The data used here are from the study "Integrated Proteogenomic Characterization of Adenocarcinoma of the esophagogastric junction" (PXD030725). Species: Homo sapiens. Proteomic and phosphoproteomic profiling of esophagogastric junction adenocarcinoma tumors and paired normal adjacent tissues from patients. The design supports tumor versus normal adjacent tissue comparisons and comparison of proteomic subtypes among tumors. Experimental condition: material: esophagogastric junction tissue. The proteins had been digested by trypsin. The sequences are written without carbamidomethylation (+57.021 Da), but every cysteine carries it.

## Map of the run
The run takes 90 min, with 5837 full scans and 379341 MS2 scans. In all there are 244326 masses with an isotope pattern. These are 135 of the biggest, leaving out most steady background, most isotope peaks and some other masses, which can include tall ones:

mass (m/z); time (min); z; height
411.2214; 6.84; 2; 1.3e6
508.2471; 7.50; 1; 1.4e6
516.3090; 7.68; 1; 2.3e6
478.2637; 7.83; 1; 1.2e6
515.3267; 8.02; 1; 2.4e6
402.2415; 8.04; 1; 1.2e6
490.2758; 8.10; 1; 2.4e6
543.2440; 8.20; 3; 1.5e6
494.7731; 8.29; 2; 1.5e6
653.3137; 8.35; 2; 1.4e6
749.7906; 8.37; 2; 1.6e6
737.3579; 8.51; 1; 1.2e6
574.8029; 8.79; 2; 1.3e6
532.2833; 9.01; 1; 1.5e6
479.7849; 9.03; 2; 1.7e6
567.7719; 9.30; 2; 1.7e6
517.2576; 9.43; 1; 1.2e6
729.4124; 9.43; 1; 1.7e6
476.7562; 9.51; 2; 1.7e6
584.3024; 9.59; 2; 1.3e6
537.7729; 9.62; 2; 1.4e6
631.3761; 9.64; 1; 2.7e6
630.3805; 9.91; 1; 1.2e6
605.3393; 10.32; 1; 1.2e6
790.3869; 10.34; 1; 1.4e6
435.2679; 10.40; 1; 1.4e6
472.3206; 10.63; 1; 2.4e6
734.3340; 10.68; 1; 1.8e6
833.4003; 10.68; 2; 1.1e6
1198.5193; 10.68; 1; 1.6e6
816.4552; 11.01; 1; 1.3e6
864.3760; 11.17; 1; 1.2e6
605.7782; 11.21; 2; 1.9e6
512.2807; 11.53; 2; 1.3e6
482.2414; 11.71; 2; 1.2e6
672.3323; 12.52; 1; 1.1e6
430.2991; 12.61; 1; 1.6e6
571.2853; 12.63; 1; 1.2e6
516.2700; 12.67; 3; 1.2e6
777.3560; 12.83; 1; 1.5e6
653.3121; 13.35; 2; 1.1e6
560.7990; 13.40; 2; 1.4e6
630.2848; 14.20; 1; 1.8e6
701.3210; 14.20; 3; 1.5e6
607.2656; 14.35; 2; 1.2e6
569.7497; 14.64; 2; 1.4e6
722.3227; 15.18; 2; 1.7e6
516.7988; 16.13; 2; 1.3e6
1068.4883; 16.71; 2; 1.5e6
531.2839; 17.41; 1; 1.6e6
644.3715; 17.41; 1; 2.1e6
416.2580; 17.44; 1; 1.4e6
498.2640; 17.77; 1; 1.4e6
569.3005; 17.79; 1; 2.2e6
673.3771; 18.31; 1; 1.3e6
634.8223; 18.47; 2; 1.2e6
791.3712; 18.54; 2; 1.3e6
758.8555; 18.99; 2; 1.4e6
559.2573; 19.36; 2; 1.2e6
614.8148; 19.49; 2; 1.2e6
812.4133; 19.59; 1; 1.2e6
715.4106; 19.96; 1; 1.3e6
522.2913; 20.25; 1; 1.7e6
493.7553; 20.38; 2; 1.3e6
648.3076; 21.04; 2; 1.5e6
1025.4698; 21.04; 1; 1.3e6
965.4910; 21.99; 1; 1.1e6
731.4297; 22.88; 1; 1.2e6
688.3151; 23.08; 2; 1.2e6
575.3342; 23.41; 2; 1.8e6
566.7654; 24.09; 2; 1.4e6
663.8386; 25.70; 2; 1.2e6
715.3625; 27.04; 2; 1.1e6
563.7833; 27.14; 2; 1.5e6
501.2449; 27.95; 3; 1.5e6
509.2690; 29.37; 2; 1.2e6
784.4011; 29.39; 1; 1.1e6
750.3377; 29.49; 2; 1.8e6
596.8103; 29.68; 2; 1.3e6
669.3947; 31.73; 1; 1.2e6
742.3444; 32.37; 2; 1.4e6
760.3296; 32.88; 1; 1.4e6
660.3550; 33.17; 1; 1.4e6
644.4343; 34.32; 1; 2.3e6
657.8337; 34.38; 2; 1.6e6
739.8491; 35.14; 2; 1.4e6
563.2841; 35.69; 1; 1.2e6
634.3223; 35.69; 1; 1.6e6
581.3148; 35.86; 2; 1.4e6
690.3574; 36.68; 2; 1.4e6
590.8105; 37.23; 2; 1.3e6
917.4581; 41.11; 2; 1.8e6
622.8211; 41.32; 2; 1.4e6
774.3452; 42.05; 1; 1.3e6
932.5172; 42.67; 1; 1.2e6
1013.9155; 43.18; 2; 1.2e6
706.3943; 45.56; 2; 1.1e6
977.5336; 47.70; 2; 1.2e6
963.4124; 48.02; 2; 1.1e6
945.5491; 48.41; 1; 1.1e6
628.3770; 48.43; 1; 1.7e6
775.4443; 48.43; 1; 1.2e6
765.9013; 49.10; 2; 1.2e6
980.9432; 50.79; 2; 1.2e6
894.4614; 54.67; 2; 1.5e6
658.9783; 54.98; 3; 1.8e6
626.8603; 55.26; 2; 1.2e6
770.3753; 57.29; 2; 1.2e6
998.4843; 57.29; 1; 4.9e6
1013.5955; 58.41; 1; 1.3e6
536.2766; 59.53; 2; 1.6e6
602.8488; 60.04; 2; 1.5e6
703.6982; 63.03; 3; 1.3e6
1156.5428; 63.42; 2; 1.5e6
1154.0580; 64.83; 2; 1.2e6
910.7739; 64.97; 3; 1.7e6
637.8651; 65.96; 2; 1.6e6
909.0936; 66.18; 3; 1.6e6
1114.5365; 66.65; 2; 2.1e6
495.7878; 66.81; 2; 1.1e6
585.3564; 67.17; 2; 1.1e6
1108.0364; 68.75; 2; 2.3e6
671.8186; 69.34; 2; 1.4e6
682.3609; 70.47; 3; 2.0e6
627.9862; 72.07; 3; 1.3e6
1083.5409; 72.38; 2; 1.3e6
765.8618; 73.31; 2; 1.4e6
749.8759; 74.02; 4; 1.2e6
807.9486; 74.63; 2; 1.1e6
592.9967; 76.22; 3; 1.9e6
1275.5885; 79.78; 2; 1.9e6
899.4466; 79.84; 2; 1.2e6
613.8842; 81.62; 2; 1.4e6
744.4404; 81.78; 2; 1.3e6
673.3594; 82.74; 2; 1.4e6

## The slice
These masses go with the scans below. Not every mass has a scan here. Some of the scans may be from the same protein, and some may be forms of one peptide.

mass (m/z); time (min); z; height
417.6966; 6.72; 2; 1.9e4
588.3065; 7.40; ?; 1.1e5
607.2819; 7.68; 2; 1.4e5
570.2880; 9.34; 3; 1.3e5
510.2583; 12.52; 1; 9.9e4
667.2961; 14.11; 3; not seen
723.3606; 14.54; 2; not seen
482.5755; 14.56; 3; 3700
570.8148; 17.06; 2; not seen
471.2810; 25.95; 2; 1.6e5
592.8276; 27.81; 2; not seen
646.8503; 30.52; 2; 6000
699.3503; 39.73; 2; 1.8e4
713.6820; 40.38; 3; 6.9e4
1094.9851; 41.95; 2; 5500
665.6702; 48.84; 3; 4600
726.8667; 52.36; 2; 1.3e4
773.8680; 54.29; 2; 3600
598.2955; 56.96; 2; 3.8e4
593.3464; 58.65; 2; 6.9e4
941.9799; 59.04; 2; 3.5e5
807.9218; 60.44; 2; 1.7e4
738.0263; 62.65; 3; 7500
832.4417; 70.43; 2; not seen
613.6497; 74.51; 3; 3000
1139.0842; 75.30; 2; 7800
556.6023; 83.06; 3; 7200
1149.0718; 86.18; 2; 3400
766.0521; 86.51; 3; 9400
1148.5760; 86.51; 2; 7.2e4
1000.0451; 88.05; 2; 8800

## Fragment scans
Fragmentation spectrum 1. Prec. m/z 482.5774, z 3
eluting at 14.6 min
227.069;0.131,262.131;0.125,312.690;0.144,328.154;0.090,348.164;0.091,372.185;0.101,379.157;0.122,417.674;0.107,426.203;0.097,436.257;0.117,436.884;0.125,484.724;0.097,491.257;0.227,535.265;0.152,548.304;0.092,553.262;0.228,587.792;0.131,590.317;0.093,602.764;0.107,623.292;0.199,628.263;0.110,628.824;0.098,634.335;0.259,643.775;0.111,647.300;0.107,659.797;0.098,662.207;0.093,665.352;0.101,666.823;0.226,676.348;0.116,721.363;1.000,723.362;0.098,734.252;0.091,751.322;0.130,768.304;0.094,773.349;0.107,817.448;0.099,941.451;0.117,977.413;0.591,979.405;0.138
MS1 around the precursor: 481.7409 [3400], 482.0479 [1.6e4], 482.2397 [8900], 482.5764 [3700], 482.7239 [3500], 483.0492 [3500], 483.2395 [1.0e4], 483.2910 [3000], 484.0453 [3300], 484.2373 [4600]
Peaks accounted for: 751.322 -> y6+ | 977.413 -> y8+ | 553.262 -> y9++ | 666.823 -> y11++ | 723.362 -> prec++
Ranking:
1) LLNKPENCCGLK 90%

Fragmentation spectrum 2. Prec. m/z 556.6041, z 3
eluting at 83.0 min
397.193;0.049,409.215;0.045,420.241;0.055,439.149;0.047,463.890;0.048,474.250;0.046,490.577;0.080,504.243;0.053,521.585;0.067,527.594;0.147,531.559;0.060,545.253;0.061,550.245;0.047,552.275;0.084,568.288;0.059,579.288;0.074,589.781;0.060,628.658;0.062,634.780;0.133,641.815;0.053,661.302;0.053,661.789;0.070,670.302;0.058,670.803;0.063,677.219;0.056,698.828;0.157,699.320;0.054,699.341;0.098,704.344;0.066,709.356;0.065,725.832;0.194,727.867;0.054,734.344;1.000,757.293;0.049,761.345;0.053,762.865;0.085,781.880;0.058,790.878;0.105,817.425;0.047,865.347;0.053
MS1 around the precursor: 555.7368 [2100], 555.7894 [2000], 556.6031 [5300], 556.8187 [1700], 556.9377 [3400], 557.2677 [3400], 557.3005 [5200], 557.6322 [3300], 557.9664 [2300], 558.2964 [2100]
Peaks accounted for: -
Ranking: unknown

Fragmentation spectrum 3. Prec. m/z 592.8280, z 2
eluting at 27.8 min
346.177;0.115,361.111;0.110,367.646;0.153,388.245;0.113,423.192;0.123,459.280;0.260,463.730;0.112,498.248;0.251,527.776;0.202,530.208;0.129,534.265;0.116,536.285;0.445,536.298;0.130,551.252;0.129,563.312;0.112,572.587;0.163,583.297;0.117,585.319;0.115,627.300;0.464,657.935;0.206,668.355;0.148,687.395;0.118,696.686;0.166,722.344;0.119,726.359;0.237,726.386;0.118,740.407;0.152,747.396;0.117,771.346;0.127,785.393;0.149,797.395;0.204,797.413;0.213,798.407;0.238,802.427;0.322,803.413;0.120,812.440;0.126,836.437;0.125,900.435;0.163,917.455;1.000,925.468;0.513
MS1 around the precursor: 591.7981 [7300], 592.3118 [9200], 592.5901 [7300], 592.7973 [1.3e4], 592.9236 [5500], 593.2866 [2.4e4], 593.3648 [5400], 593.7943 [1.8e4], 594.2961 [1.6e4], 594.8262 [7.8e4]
Peaks accounted for: 687.395 -> y6+ | 802.427 -> y7+ | 917.455 -> y8+ | 498.248 -> b4+ | 627.300 -> b5+ | 726.359 -> b6+ | 797.413 -> b7+ | 925.468 -> b8+ | 785.393 -> y7-NH3+ | 900.435 -> y8-NH3+
Ranking:
1) [Delta:H(2)C(2)]-LKDDEVAQLK 90%

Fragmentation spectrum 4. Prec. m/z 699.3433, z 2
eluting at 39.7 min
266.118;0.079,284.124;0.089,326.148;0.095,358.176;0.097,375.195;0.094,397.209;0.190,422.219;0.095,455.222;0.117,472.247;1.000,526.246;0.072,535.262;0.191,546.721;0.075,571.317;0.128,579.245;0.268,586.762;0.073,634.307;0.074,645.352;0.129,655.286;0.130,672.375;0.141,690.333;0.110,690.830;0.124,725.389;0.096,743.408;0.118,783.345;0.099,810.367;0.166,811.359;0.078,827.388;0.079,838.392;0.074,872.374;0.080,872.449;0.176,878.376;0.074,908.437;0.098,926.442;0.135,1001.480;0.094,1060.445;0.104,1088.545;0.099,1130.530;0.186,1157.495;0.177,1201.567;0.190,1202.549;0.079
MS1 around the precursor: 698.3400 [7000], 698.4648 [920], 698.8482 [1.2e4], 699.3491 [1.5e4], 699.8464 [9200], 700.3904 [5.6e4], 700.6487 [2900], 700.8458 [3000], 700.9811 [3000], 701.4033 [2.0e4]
Peaks accounted for: 375.195 -> y3+ | 472.247 -> y4+ | 571.317 -> y5+ | 672.375 -> y6+ | 743.408 -> y7+ | 872.449 -> y8+ | 1001.480 -> y9+ | 1130.530 -> y10+ | 1201.567 -> y11+ | 397.209 -> b4+ | 526.246 -> b5+ | 655.286 -> b6+ | 827.388 -> b8+ | 926.442 -> b9+ | 358.176 -> y3-NH3+ | 455.222 -> y4-NH3+ | 725.389 -> y7-H2O+ | 908.437 -> b9-H2O+ | 690.333 -> prec-H2O++ | 690.830 -> prec-NH3++
Ranking:
1) PVAEEEATVPNNK 99%

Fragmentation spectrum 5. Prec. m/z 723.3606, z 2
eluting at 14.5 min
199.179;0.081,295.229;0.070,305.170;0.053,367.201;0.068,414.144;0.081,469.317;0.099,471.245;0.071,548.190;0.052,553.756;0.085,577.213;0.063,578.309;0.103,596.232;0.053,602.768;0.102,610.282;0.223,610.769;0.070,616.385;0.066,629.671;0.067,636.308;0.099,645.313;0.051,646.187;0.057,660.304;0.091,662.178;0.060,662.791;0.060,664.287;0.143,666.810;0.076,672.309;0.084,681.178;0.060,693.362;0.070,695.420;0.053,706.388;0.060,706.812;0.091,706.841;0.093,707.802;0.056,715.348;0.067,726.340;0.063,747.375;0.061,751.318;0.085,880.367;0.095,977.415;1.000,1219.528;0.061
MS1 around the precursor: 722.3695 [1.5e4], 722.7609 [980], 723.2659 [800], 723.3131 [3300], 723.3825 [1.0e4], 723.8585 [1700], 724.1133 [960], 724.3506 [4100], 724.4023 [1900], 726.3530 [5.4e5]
Same neutral mass as scan 1, at another charge and at about the same time. Recurring here: that scan's y6+, y8+ and y11++.
Peaks accounted for: 751.318 -> y6+ | 880.367 -> y7+ | 977.415 -> y8+ | 610.282 -> y10++ | 666.810 -> y11++ | 469.317 -> b4+ | 695.420 -> b6+ | 199.179 -> a2+
Ranking:
1) LLNKPENCCGLK 90%

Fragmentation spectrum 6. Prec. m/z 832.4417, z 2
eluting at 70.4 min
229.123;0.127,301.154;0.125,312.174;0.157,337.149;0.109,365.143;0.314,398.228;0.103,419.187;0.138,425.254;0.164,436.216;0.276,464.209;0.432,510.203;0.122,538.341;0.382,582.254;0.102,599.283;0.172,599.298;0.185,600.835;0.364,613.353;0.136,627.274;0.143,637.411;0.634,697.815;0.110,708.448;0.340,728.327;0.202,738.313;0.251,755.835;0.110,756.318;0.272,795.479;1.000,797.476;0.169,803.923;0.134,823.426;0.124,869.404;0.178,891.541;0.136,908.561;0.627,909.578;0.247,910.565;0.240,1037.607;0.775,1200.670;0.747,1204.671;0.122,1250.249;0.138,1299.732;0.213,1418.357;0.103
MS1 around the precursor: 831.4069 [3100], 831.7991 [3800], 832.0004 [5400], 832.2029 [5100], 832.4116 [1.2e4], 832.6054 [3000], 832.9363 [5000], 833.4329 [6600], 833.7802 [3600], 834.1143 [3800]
Peaks accounted for: 312.174 -> y2+ | 425.254 -> y3+ | 538.341 -> y4+ | 637.411 -> y5+ | 708.448 -> y6+ | 795.479 -> y7+ | 908.561 -> y8+ | 1037.607 -> y9+ | 1200.670 -> y10+ | 600.835 -> y10++ | 1299.732 -> y11+ | 803.923 -> y14++ | 365.143 -> b4+ | 464.209 -> b5+ | 627.274 -> b6+ | 756.318 -> b7+ | 869.404 -> b8+ | 891.541 -> y8-NH3+ | 738.313 -> b7-H2O+ | 337.149 -> a4+ | 436.216 -> a5+ | 823.426 -> prec-H2O++
Ranking:
1) GGSYVYELSAVLIHR 99%

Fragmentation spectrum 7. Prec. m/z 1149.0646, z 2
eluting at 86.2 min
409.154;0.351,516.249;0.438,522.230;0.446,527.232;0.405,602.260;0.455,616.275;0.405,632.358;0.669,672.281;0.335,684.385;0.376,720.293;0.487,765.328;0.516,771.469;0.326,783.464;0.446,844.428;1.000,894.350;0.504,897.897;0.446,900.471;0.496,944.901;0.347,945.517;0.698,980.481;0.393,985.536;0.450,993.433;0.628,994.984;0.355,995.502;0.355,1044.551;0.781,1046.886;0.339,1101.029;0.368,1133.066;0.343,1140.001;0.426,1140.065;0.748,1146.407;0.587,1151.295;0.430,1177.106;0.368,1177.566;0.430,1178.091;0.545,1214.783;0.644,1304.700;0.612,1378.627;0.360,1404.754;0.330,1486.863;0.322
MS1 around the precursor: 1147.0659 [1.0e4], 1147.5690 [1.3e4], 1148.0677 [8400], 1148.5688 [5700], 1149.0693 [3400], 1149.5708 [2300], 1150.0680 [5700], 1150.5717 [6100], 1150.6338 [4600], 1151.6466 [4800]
Peaks accounted for: 844.428 -> y7+ | 1044.551 -> y9+ | 1304.700 -> y11+ | 409.154 -> b4+ | 522.230 -> b5+ | 765.328 -> b7+ | 894.350 -> b8+ | 993.433 -> b9+ | 1140.065 -> prec-H2O++
Ranking:
1) GMYGIENEVFLSLPCILN[Deamidated]AR 70%
2) other 30%

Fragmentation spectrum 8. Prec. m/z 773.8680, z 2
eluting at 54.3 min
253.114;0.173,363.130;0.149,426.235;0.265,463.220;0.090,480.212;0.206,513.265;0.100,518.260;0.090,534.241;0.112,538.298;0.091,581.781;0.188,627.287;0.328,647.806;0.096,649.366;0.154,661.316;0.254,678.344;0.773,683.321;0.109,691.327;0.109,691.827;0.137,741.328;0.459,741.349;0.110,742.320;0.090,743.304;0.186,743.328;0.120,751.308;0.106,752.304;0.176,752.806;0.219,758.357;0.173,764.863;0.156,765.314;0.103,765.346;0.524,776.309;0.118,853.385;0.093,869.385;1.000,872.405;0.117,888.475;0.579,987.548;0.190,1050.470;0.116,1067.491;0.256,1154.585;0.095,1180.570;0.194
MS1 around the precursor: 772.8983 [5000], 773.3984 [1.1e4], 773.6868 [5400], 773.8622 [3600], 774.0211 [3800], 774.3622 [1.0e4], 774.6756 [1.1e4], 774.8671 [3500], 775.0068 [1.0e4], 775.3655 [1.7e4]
Peaks accounted for: 253.114 -> y2+ | 678.344 -> y6+ | 480.212 -> b4+ | 627.287 -> b5+ | 741.328 -> b6+ | 869.385 -> b7+ | 1067.491 -> b9+ | 534.241 -> b9++ | 1180.570 -> b10+ | 647.806 -> b11++ | 691.327 -> b12++ | 463.220 -> y4-NH3+ | 661.316 -> y6-NH3+ | 1050.470 -> b9-NH3+ | 581.781 -> b10-H2O++ | 764.863 -> prec-H2O++ | 765.346 -> prec-NH3++ | 426.235 -> int PTLN | 513.265 -> int PTLNS | 691.827 -> b12++ isotope
Ranking:
1) HQDVFNQPTLNSF 99%

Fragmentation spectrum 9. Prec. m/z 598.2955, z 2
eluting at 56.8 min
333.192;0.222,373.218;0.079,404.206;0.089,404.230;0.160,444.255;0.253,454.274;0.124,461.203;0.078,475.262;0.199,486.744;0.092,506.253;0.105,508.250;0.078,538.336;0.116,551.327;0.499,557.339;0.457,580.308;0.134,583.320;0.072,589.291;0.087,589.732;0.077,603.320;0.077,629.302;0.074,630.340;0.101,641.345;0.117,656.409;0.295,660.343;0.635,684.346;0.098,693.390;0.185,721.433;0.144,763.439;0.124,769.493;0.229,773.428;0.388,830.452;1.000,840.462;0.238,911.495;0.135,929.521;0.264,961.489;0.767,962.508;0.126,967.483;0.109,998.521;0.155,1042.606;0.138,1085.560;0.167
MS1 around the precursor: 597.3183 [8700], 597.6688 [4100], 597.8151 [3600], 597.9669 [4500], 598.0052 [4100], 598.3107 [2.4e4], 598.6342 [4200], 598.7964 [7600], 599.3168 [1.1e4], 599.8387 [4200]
Peaks accounted for: 333.192 -> y2+ | 404.230 -> y3+ | 475.262 -> y4+ | 603.320 -> y5+ | 660.343 -> y6+ | 773.428 -> y7+ | 830.452 -> y8+ | 961.489 -> y9+ | 589.291 -> prec-H2O++
Ranking:
1) SFMGLGQAAWK 99%

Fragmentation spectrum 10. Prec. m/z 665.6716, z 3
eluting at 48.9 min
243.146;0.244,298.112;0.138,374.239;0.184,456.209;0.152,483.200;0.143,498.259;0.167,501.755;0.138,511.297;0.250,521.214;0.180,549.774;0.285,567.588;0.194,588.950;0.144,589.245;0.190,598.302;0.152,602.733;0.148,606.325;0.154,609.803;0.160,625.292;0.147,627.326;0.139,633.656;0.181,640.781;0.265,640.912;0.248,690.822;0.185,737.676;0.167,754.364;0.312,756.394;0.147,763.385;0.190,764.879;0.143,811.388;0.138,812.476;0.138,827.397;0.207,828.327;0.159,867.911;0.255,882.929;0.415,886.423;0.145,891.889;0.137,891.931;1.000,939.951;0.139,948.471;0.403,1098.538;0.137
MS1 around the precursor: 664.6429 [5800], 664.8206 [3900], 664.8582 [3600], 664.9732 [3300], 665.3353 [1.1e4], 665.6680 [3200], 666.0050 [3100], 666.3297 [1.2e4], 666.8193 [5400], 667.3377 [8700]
Peaks accounted for: 374.239 -> y3+ | 511.297 -> y4+ | 1098.538 -> y9+ | 549.774 -> y9++ | 763.385 -> y12++ | 827.397 -> y13++ | 891.931 -> y14++ | 948.471 -> y15++ | 811.388 -> b13++ | 243.146 -> y2-H2O+ | 754.364 -> y12-H2O++ | 882.929 -> y14-H2O++ | 939.951 -> y15-NH3++
Ranking:
1) VLEQQWISHTFDHINK 90%

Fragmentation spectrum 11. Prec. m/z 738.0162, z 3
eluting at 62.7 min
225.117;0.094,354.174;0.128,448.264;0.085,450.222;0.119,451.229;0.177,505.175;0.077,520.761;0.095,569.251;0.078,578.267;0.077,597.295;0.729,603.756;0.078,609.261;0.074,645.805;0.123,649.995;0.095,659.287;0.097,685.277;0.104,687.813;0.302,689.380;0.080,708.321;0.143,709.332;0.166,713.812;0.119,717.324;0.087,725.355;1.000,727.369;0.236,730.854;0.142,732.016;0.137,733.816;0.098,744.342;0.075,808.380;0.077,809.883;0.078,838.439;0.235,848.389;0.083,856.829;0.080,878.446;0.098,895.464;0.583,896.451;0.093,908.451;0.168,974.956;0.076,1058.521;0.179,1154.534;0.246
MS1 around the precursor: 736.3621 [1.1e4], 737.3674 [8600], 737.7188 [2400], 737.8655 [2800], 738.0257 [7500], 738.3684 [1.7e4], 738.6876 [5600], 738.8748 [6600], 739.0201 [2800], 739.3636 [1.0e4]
Peaks accounted for: 450.222 -> y4+ | 597.295 -> y5+ | 725.355 -> y6+ | 838.439 -> y7+ | 895.464 -> y8+ | 1058.521 -> y9+ | 908.451 -> b7+ | 1154.534 -> b9+ | 659.287 -> b10++ | 687.813 -> b11++ | 744.342 -> b12++ | 808.380 -> b13++ | 708.321 -> y6-NH3+ | 354.174 -> y6-H2O++ | 878.446 -> y8-NH3+ | 520.761 -> y9-H2O++ | 578.267 -> y10-H2O++ | 569.251 -> b9-NH3++ | 732.016 -> prec-H2O+++
Ranking:
1) LLTHWEQMDYGLQFTSSR 90%

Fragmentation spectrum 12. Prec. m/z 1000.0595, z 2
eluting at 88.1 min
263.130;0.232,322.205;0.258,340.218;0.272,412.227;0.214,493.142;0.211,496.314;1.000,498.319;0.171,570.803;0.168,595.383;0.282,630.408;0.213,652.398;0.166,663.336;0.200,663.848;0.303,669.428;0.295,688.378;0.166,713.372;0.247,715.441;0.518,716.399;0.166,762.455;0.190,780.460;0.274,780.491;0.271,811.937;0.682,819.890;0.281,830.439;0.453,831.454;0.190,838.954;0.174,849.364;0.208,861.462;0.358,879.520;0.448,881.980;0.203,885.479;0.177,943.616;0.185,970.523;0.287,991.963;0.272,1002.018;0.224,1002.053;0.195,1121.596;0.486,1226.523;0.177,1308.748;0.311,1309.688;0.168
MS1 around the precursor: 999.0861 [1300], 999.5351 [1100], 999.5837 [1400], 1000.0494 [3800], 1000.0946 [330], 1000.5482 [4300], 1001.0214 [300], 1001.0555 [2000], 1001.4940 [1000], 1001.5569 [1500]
Peaks accounted for: 630.408 -> y6+ | 861.462 -> y8+ | 830.439 -> y17++ | 340.218 -> b3+ | 496.314 -> b5+ | 595.383 -> b6+ | 652.398 -> b7+ | 780.460 -> b8+ | 879.520 -> b9+ | 322.205 -> b3-H2O+ | 762.455 -> b8-H2O+ | 1121.596 -> b12-NH3+
Ranking:
1) [Delta:H(2)C(2)]-ITVVGVGQVGMACAISILGK 30%
2) other 70%

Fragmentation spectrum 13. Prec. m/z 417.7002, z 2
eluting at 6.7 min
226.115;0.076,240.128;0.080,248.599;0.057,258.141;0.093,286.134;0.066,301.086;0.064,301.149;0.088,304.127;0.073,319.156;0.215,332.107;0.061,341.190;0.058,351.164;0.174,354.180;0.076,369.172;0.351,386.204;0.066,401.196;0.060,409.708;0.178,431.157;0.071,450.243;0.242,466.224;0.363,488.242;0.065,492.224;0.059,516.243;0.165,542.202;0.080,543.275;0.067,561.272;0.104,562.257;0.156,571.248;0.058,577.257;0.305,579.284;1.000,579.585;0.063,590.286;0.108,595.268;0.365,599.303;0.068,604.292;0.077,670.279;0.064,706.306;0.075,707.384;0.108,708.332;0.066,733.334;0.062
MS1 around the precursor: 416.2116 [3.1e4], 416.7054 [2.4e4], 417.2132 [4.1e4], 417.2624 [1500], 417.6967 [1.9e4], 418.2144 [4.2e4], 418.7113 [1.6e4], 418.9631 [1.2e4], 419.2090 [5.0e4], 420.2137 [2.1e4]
Peaks accounted for: 319.156 -> y3+ | 466.224 -> y4+ | 595.268 -> y5+ | 240.128 -> b2+ | 369.172 -> b3+ | 516.243 -> b4+ | 301.149 -> y3-H2O+ | 577.257 -> y5-H2O+ | 351.164 -> b3-H2O+ | 670.279 -> b6-H2O+ | 488.242 -> a4+
Ranking:
1) E[Dehydrated]KEFGDK 60%
2) EKE[Dehydrated]FGDK 25%
3) other 15%

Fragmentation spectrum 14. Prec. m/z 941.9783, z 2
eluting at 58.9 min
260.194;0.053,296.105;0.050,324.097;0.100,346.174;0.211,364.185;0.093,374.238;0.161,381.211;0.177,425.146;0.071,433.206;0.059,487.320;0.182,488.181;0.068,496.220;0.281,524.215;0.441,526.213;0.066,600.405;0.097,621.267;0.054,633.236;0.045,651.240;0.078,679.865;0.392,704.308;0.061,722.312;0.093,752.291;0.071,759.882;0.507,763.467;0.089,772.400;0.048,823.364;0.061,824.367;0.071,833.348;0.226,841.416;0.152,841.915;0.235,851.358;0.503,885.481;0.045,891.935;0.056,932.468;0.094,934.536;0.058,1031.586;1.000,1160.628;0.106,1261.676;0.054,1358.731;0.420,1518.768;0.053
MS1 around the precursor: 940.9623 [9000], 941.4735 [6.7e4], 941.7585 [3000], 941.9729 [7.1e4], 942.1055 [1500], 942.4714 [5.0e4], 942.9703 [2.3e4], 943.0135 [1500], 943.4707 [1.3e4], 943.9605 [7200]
Peaks accounted for: -
Ranking: unassigned

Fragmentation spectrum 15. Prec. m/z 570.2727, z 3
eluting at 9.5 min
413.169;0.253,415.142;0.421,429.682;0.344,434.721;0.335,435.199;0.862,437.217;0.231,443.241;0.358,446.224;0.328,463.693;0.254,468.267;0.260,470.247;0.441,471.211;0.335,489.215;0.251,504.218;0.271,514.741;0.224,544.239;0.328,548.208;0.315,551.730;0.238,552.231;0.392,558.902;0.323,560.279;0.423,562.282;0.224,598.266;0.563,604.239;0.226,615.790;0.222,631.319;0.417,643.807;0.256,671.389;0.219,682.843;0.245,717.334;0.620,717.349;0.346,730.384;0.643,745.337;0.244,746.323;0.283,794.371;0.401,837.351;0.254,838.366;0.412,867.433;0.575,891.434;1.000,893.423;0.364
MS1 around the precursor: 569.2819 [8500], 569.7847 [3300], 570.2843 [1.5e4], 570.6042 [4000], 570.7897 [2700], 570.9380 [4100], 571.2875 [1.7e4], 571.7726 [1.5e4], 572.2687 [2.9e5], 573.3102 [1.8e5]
Peaks accounted for: 435.199 -> y4+ | 598.266 -> y5+ | 794.371 -> y7+ | 891.434 -> y8+ | 446.224 -> y8++ | 717.334 -> y13++ | 415.142 -> int PDDS
Ranking:
1) M[Oxidation]KPDDSKPPVYGACK 85%
2) other 15%

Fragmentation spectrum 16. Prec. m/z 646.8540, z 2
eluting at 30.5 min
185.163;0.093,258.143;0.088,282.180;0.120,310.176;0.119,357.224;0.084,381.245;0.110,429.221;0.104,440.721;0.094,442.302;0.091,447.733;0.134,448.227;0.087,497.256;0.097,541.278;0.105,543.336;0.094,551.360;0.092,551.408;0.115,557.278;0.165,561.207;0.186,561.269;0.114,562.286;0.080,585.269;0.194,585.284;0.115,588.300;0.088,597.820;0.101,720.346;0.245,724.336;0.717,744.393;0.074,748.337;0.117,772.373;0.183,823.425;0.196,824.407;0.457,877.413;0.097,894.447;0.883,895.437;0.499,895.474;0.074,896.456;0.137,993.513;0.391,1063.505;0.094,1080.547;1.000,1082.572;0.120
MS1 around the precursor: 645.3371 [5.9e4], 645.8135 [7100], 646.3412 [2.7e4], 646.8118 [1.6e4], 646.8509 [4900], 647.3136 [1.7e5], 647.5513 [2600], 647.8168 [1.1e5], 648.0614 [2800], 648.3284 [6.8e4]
Peaks accounted for: 310.176 -> y2+ | 561.269 -> y4+ | 724.336 -> y5+ | 823.425 -> y6+ | 894.447 -> y7+ | 447.733 -> y7++ | 993.513 -> y8+ | 497.256 -> y8++ | 1080.547 -> y9+ | 429.221 -> y3-H2O+ | 877.413 -> y7-NH3+ | 1063.505 -> y9-NH3+ | 282.180 -> b3-H2O+ | 381.245 -> b4-H2O+ | 551.360 -> b6-H2O+ | 185.163 -> a2+ | 258.143 -> int SVA
Ranking:
1) VLSVAVYNHYK 99%

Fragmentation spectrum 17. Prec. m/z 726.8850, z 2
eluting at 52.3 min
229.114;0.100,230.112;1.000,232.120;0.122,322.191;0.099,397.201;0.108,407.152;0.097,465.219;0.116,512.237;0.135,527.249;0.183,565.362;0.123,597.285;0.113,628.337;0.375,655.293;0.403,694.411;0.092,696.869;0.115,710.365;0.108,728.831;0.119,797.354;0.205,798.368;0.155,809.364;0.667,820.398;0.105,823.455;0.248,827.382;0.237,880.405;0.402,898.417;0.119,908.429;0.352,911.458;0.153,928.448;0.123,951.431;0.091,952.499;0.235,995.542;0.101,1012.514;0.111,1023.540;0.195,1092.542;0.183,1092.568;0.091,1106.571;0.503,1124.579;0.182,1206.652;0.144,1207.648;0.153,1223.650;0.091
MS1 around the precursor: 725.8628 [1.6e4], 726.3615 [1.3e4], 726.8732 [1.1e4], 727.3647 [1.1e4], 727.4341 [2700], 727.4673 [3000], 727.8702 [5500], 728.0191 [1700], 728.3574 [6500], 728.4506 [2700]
Peaks accounted for: 230.112 -> y2+ | 565.362 -> b6+ | 694.411 -> b7+ | 823.455 -> b8+ | 952.499 -> b9+ | 1023.540 -> b10+ | 1124.579 -> b11+ | 1223.650 -> b12+ | 1106.571 -> b11-H2O+ | 995.542 -> a10+ | 655.293 -> int PVAEEE
Ranking:
1) LIAPVAEEEATVPN 99%

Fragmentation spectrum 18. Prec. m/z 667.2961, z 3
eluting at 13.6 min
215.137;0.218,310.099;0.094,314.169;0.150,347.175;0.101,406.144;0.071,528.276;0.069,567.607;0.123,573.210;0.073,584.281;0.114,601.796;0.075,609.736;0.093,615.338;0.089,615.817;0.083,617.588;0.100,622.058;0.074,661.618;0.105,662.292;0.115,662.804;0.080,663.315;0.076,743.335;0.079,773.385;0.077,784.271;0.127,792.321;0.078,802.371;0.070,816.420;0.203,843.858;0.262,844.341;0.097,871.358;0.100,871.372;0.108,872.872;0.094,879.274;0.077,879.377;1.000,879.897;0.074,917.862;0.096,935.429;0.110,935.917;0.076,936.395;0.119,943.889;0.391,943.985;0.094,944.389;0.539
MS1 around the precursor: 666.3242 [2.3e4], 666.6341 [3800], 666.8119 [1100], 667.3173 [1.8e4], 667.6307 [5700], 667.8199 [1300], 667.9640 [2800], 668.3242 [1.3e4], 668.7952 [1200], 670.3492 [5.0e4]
Peaks accounted for: 615.338 -> y5+ | 816.420 -> y7+ | 662.804 -> y11++ | 843.858 -> y14++ | 879.377 -> y15++ | 943.889 -> y16++ | 314.169 -> b3+ | 792.321 -> b14++ | 215.137 -> a2+ | 661.618 -> prec-NH3+++ | 944.389 -> y16++ isotope
Ranking:
1) LEASDCDHQQNSPTLER 90%

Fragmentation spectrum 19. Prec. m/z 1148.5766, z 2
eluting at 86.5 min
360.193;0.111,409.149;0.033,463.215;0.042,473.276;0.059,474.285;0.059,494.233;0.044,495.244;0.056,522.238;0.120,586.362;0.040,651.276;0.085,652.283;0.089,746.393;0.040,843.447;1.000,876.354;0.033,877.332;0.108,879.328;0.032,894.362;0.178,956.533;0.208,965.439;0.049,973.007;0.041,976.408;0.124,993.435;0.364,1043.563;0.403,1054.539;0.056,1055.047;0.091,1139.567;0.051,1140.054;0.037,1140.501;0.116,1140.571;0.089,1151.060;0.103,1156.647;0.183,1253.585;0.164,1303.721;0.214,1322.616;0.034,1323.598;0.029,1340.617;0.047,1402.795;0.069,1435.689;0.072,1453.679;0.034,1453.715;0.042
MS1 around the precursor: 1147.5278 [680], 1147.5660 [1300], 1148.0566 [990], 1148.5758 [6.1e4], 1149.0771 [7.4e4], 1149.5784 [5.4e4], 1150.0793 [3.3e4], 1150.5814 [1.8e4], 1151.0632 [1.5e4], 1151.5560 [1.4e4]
Peaks accounted for: 360.193 -> y3+ | 473.276 -> y4+ | 586.362 -> y5+ | 746.393 -> y6+ | 843.447 -> y7+ | 956.533 -> y8+ | 1043.563 -> y9+ | 1156.647 -> y10+ | 1303.721 -> y11+ | 1402.795 -> y12+ | 973.007 -> y17++ | 1054.539 -> y18++ | 409.149 -> b4+ | 522.238 -> b5+ | 651.276 -> b6+ | 894.362 -> b8+ | 993.435 -> b9+ | 1140.501 -> b10+ | 1253.585 -> b11+ | 1340.617 -> b12+ | 1453.715 -> b13+ | 876.354 -> b8-H2O+ | 877.332 -> b8-NH3+ | 976.408 -> b9-NH3+ | 1322.616 -> b12-H2O+ | 1323.598 -> b12-NH3+ | 1435.689 -> b13-H2O+ | 965.439 -> a9+ | 1139.567 -> prec-H2O++ | 1140.054 -> prec-NH3++ | 463.215 -> int YGIE | 1055.047 -> y18++ isotope
Ranking:
1) GMYGIENEVFLSLPCILNAR 99%

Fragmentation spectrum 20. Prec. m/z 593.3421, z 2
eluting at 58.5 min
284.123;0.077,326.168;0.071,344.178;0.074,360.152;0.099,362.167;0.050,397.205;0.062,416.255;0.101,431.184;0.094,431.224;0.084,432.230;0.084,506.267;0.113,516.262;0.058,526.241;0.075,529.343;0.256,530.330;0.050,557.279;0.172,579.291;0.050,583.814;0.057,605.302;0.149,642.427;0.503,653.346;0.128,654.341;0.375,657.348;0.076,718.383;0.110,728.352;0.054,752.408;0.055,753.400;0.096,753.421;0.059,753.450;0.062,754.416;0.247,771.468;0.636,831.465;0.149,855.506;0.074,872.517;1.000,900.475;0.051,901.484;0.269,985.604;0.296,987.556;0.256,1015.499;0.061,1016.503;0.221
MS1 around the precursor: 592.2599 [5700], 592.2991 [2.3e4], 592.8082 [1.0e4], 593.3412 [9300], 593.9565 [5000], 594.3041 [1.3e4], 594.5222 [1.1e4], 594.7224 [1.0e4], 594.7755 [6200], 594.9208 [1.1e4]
Peaks accounted for: 416.255 -> y3+ | 529.343 -> y4+ | 642.427 -> y5+ | 771.468 -> y6+ | 872.517 -> y7+ | 985.604 -> y8+ | 657.348 -> b6+ | 753.450 -> y6-H2O+ | 397.205 -> b4-H2O+ | 752.408 -> b7-H2O+ | 326.168 -> int EIT-H2O | 344.178 -> int EIT
Ranking:
1) AEITELILQR 99%
Probable second peptide in the scan: VVGVLLGSWQK, charge 2, m/z 593.35; its peaks: 605.302 -> y5+ | 718.383 -> y6+ | 831.465 -> y7+ | 987.556 -> y9+

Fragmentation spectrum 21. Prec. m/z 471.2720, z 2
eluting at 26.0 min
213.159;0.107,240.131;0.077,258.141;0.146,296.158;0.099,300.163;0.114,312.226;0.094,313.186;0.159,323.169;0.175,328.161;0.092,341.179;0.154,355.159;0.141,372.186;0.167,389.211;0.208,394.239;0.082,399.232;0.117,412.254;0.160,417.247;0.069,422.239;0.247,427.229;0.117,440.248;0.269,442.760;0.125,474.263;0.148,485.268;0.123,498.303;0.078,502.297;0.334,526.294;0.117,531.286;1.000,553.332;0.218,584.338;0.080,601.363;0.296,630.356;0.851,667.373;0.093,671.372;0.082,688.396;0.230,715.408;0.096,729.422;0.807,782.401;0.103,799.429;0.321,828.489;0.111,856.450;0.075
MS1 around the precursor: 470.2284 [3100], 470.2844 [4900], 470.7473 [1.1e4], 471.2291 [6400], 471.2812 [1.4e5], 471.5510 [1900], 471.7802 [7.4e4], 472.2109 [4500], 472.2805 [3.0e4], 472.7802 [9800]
Peaks accounted for: 389.211 -> y3+ | 502.297 -> y4+ | 601.363 -> y5+ | 688.396 -> y6+ | 442.760 -> y8++ | 341.179 -> b4+ | 440.248 -> b5+ | 553.332 -> b6+ | 667.373 -> b7+ | 258.141 -> y2-NH3+ | 372.186 -> y3-NH3+ | 485.268 -> y4-NH3+ | 584.338 -> y5-NH3+ | 671.372 -> y6-NH3+ | 323.169 -> b4-H2O+ | 422.239 -> b5-H2O+ | 313.186 -> a4+ | 412.254 -> a5+
Ranking:
1) GLT[Dehydrated]SVINQK 85%
2) other 15%

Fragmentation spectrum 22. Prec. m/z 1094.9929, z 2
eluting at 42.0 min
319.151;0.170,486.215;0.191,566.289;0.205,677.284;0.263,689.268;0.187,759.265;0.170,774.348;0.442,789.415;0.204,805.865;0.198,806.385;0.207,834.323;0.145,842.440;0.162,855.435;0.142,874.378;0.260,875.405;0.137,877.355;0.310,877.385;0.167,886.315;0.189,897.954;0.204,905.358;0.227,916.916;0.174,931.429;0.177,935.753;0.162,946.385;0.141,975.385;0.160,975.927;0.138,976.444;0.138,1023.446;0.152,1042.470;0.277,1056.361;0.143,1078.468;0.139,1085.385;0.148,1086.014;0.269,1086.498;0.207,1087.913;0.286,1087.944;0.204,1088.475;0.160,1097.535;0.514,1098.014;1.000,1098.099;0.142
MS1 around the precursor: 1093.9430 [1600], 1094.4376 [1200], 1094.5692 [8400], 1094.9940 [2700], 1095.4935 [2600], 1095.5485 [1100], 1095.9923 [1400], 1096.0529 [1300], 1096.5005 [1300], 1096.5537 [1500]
Peaks accounted for: -
Ranking: unknown

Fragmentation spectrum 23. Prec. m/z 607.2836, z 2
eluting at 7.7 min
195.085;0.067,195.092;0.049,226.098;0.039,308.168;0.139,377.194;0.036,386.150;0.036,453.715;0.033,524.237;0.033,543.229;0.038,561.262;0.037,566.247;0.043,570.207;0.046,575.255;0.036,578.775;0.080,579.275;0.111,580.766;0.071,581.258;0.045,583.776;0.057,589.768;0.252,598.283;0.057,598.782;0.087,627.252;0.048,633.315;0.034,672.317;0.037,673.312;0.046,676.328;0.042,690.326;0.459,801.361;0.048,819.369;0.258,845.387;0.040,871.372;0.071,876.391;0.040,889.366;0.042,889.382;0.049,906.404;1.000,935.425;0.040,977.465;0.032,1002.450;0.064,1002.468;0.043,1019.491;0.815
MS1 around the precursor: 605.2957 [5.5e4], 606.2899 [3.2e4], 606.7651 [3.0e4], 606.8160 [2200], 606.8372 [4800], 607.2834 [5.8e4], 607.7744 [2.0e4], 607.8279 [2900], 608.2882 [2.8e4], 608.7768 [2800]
Peaks accounted for: 633.315 -> y5+ | 690.326 -> y6+ | 819.369 -> y7+ | 906.404 -> y8+ | 453.715 -> y8++ | 1019.491 -> y9+ | 578.775 -> y10++ | 195.085 -> b2+ | 308.168 -> b3+ | 524.237 -> b5+ | 581.258 -> b6+ | 672.317 -> y6-H2O+ | 673.312 -> y6-NH3+ | 801.361 -> y7-H2O+ | 889.382 -> y8-NH3+ | 1002.468 -> y9-NH3+ | 377.194 -> b4-H2O+ | 598.283 -> prec-H2O++ | 598.782 -> prec-NH3++ | 579.275 -> y10++ isotope
Ranking:
1) GHLSEGFSHSR 99%

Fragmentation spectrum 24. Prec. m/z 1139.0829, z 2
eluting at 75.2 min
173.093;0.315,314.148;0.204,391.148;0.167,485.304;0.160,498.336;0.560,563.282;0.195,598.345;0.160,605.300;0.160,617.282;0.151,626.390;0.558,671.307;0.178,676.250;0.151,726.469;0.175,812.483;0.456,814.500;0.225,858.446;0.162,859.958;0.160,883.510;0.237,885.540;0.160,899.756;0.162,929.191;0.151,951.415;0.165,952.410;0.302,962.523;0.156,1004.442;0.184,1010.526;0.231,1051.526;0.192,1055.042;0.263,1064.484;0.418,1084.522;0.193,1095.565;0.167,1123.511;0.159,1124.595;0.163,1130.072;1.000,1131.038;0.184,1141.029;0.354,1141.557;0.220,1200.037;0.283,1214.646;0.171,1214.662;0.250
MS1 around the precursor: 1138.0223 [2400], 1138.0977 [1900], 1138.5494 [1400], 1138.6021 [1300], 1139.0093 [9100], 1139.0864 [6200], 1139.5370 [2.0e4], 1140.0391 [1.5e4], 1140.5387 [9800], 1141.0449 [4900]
Peaks accounted for: 498.336 -> y4+ | 626.390 -> y5+ | 812.483 -> y7+ | 1010.526 -> y19++ | 951.415 -> b10+ | 1064.484 -> b11+ | 598.345 -> y11-H2O++ | 1130.072 -> prec-H2O++
Ranking:
1) AVSTSDTGTMLGLCASVQPLLR 90%

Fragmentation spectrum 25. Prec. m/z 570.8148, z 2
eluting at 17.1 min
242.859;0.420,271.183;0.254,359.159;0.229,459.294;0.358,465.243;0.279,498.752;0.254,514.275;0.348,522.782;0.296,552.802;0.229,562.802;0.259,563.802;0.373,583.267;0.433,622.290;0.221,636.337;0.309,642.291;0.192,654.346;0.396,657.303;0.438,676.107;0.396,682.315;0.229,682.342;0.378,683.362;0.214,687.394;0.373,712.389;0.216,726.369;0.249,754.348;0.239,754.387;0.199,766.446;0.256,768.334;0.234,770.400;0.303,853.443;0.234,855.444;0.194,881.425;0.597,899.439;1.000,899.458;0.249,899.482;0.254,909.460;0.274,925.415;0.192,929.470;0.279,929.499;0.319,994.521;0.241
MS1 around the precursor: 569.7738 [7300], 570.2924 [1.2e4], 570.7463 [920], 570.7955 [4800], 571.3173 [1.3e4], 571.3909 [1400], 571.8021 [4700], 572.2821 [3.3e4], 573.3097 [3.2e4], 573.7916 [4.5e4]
Peaks accounted for: 459.294 -> y4+ | 687.394 -> y6+ | 899.439 -> y8+ | 514.275 -> y9++ | 583.267 -> b5+ | 682.342 -> b6+ | 881.425 -> b8+ | 994.521 -> b9+ | 654.346 -> a6+ | 853.443 -> a8+
Ranking:
1) LKD[Dehydrated]DEVAQLK 45%
2) LKDD[Dehydrated]EVAQLK 45%
3) other 10%

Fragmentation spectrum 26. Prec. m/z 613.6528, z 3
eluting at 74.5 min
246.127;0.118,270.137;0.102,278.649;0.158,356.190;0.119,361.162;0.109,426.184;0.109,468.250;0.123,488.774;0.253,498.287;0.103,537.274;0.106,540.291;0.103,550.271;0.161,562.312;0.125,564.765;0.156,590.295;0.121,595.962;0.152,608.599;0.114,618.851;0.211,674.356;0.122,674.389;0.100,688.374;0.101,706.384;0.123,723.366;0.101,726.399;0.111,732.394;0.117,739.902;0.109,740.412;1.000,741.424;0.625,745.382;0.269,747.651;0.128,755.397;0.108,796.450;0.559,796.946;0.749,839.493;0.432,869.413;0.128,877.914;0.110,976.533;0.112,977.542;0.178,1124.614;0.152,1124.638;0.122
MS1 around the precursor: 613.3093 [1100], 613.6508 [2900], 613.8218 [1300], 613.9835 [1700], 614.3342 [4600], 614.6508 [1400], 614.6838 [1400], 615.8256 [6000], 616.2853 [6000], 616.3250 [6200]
Peaks accounted for: 278.649 -> y4++ | 740.412 -> y6+ | 839.493 -> y7+ | 976.533 -> y8+ | 488.774 -> y8++ | 562.312 -> y9++ | 618.851 -> y10++ | 739.902 -> y12++ | 796.450 -> y13++ | 550.271 -> b9++ | 426.184 -> y3-NH3+ | 270.137 -> y4-NH3++ | 674.356 -> y11-NH3++ | 356.190 -> int LNQ | 796.946 -> y13++ isotope
Ranking:
1) SCLNQLFHVLALHMR 99%

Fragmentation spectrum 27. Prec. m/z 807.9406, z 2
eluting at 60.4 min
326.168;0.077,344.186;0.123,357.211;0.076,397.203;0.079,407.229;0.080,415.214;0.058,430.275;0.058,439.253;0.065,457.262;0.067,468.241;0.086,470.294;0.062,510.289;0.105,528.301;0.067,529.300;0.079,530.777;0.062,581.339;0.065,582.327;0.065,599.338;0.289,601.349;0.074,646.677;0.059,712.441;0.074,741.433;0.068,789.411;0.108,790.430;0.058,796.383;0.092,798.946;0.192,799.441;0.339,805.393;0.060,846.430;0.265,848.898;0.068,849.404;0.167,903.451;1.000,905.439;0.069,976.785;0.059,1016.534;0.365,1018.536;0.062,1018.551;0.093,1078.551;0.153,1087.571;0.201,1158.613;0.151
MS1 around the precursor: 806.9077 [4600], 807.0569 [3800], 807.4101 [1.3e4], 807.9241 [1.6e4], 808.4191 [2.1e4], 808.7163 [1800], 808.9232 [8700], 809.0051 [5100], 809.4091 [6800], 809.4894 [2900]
Peaks accounted for: 789.411 -> y7+ | 846.430 -> y8+ | 903.451 -> y9+ | 1016.534 -> y10+ | 1087.571 -> y11+ | 1158.613 -> y12+ | 457.262 -> b4+ | 528.301 -> b5+ | 599.338 -> b6+ | 326.168 -> b3-H2O+ | 439.253 -> b4-H2O+ | 510.289 -> b5-H2O+ | 357.211 -> int TLAA
Ranking:
1) LETLAAIGGGELESVR 90%

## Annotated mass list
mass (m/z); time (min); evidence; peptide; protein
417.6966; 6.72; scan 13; E[Dehydrated]KEFGDK (site uncertain); PRXL2A
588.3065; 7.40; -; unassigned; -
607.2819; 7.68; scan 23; GHLSEGFSHSR; SQSTM1
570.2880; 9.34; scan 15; M[Oxidation]KPDDSKPPVYGACK; FAH
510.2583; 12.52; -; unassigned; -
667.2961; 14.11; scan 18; LEASDCDHQQNSPTLER; NMNAT1
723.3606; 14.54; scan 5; LLNKPENCCGLK; CHUK
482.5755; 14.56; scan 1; LLNKPENCCGLK; CHUK
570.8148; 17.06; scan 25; LKD[Dehydrated]DEVAQLK (site uncertain); LDHB
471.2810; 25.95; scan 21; GLT[Dehydrated]SVINQK; LDHB
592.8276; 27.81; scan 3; [Delta:H(2)C(2)]-LKDDEVAQLK; LDHB
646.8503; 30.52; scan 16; VLSVAVYNHYK; CLPX
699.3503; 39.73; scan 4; PVAEEEATVPNNK; LDHB
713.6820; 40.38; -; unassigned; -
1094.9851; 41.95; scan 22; unassigned; -
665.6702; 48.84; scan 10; VLEQQWISHTFDHINK; UBR3
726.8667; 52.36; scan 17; LIAPVAEEEATVPN; LDHB
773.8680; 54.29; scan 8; HQDVFNQPTLNSF; FAH
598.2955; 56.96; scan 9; SFMGLGQAAWK; FAH
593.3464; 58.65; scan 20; AEITELILQR; TMPPE
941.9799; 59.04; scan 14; unassigned; -
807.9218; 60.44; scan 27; LETLAAIGGGELESVR; PDE4DIP
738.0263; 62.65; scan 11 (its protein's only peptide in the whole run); LLTHWEQMDYGLQFTSSR; ORMDL2 (rests on one peptide)
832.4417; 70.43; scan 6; GGSYVYELSAVLIHR; USP48
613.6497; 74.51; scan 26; SCLNQLFHVLALHMR; UBR3
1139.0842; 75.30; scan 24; AVSTSDTGTMLGLCASVQPLLR; SLC67A1
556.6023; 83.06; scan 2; unassigned; -
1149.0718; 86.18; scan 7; GMYGIENEVFLSLPCILN[Deamidated]AR (uncertain); LDHB, if the peptide is right
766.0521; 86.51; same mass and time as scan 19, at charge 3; GMYGIENEVFLSLPCILNAR; LDHB
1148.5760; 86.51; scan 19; GMYGIENEVFLSLPCILNAR; LDHB
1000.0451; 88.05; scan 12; [Delta:H(2)C(2)]-ITVVGVGQVGMACAISILGK (only a guess); LDHB, if the peptide is right

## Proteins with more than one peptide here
- Scans 3, 4, 17, 19, 21 and 25: 5 peptides of L-lactate dehydrogenase B chain (LDHB, P07195). These scans cover residues 8-23 and 280-318 of its 334 residues. Scans 7 and 12 may belong here too.
- Scans 8, 9 and 15: 3 peptides of Fumarylacetoacetase (FAH, P16930). These scans cover residues 58-79 and 180-194 of its 419 residues.
- Scans 10 and 26: 2 peptides of E3 ubiquitin-protein ligase UBR3 (UBR3, Q6ZT12). These scans cover residues 1482-1496 and 1864-1879 of its 1888 residues.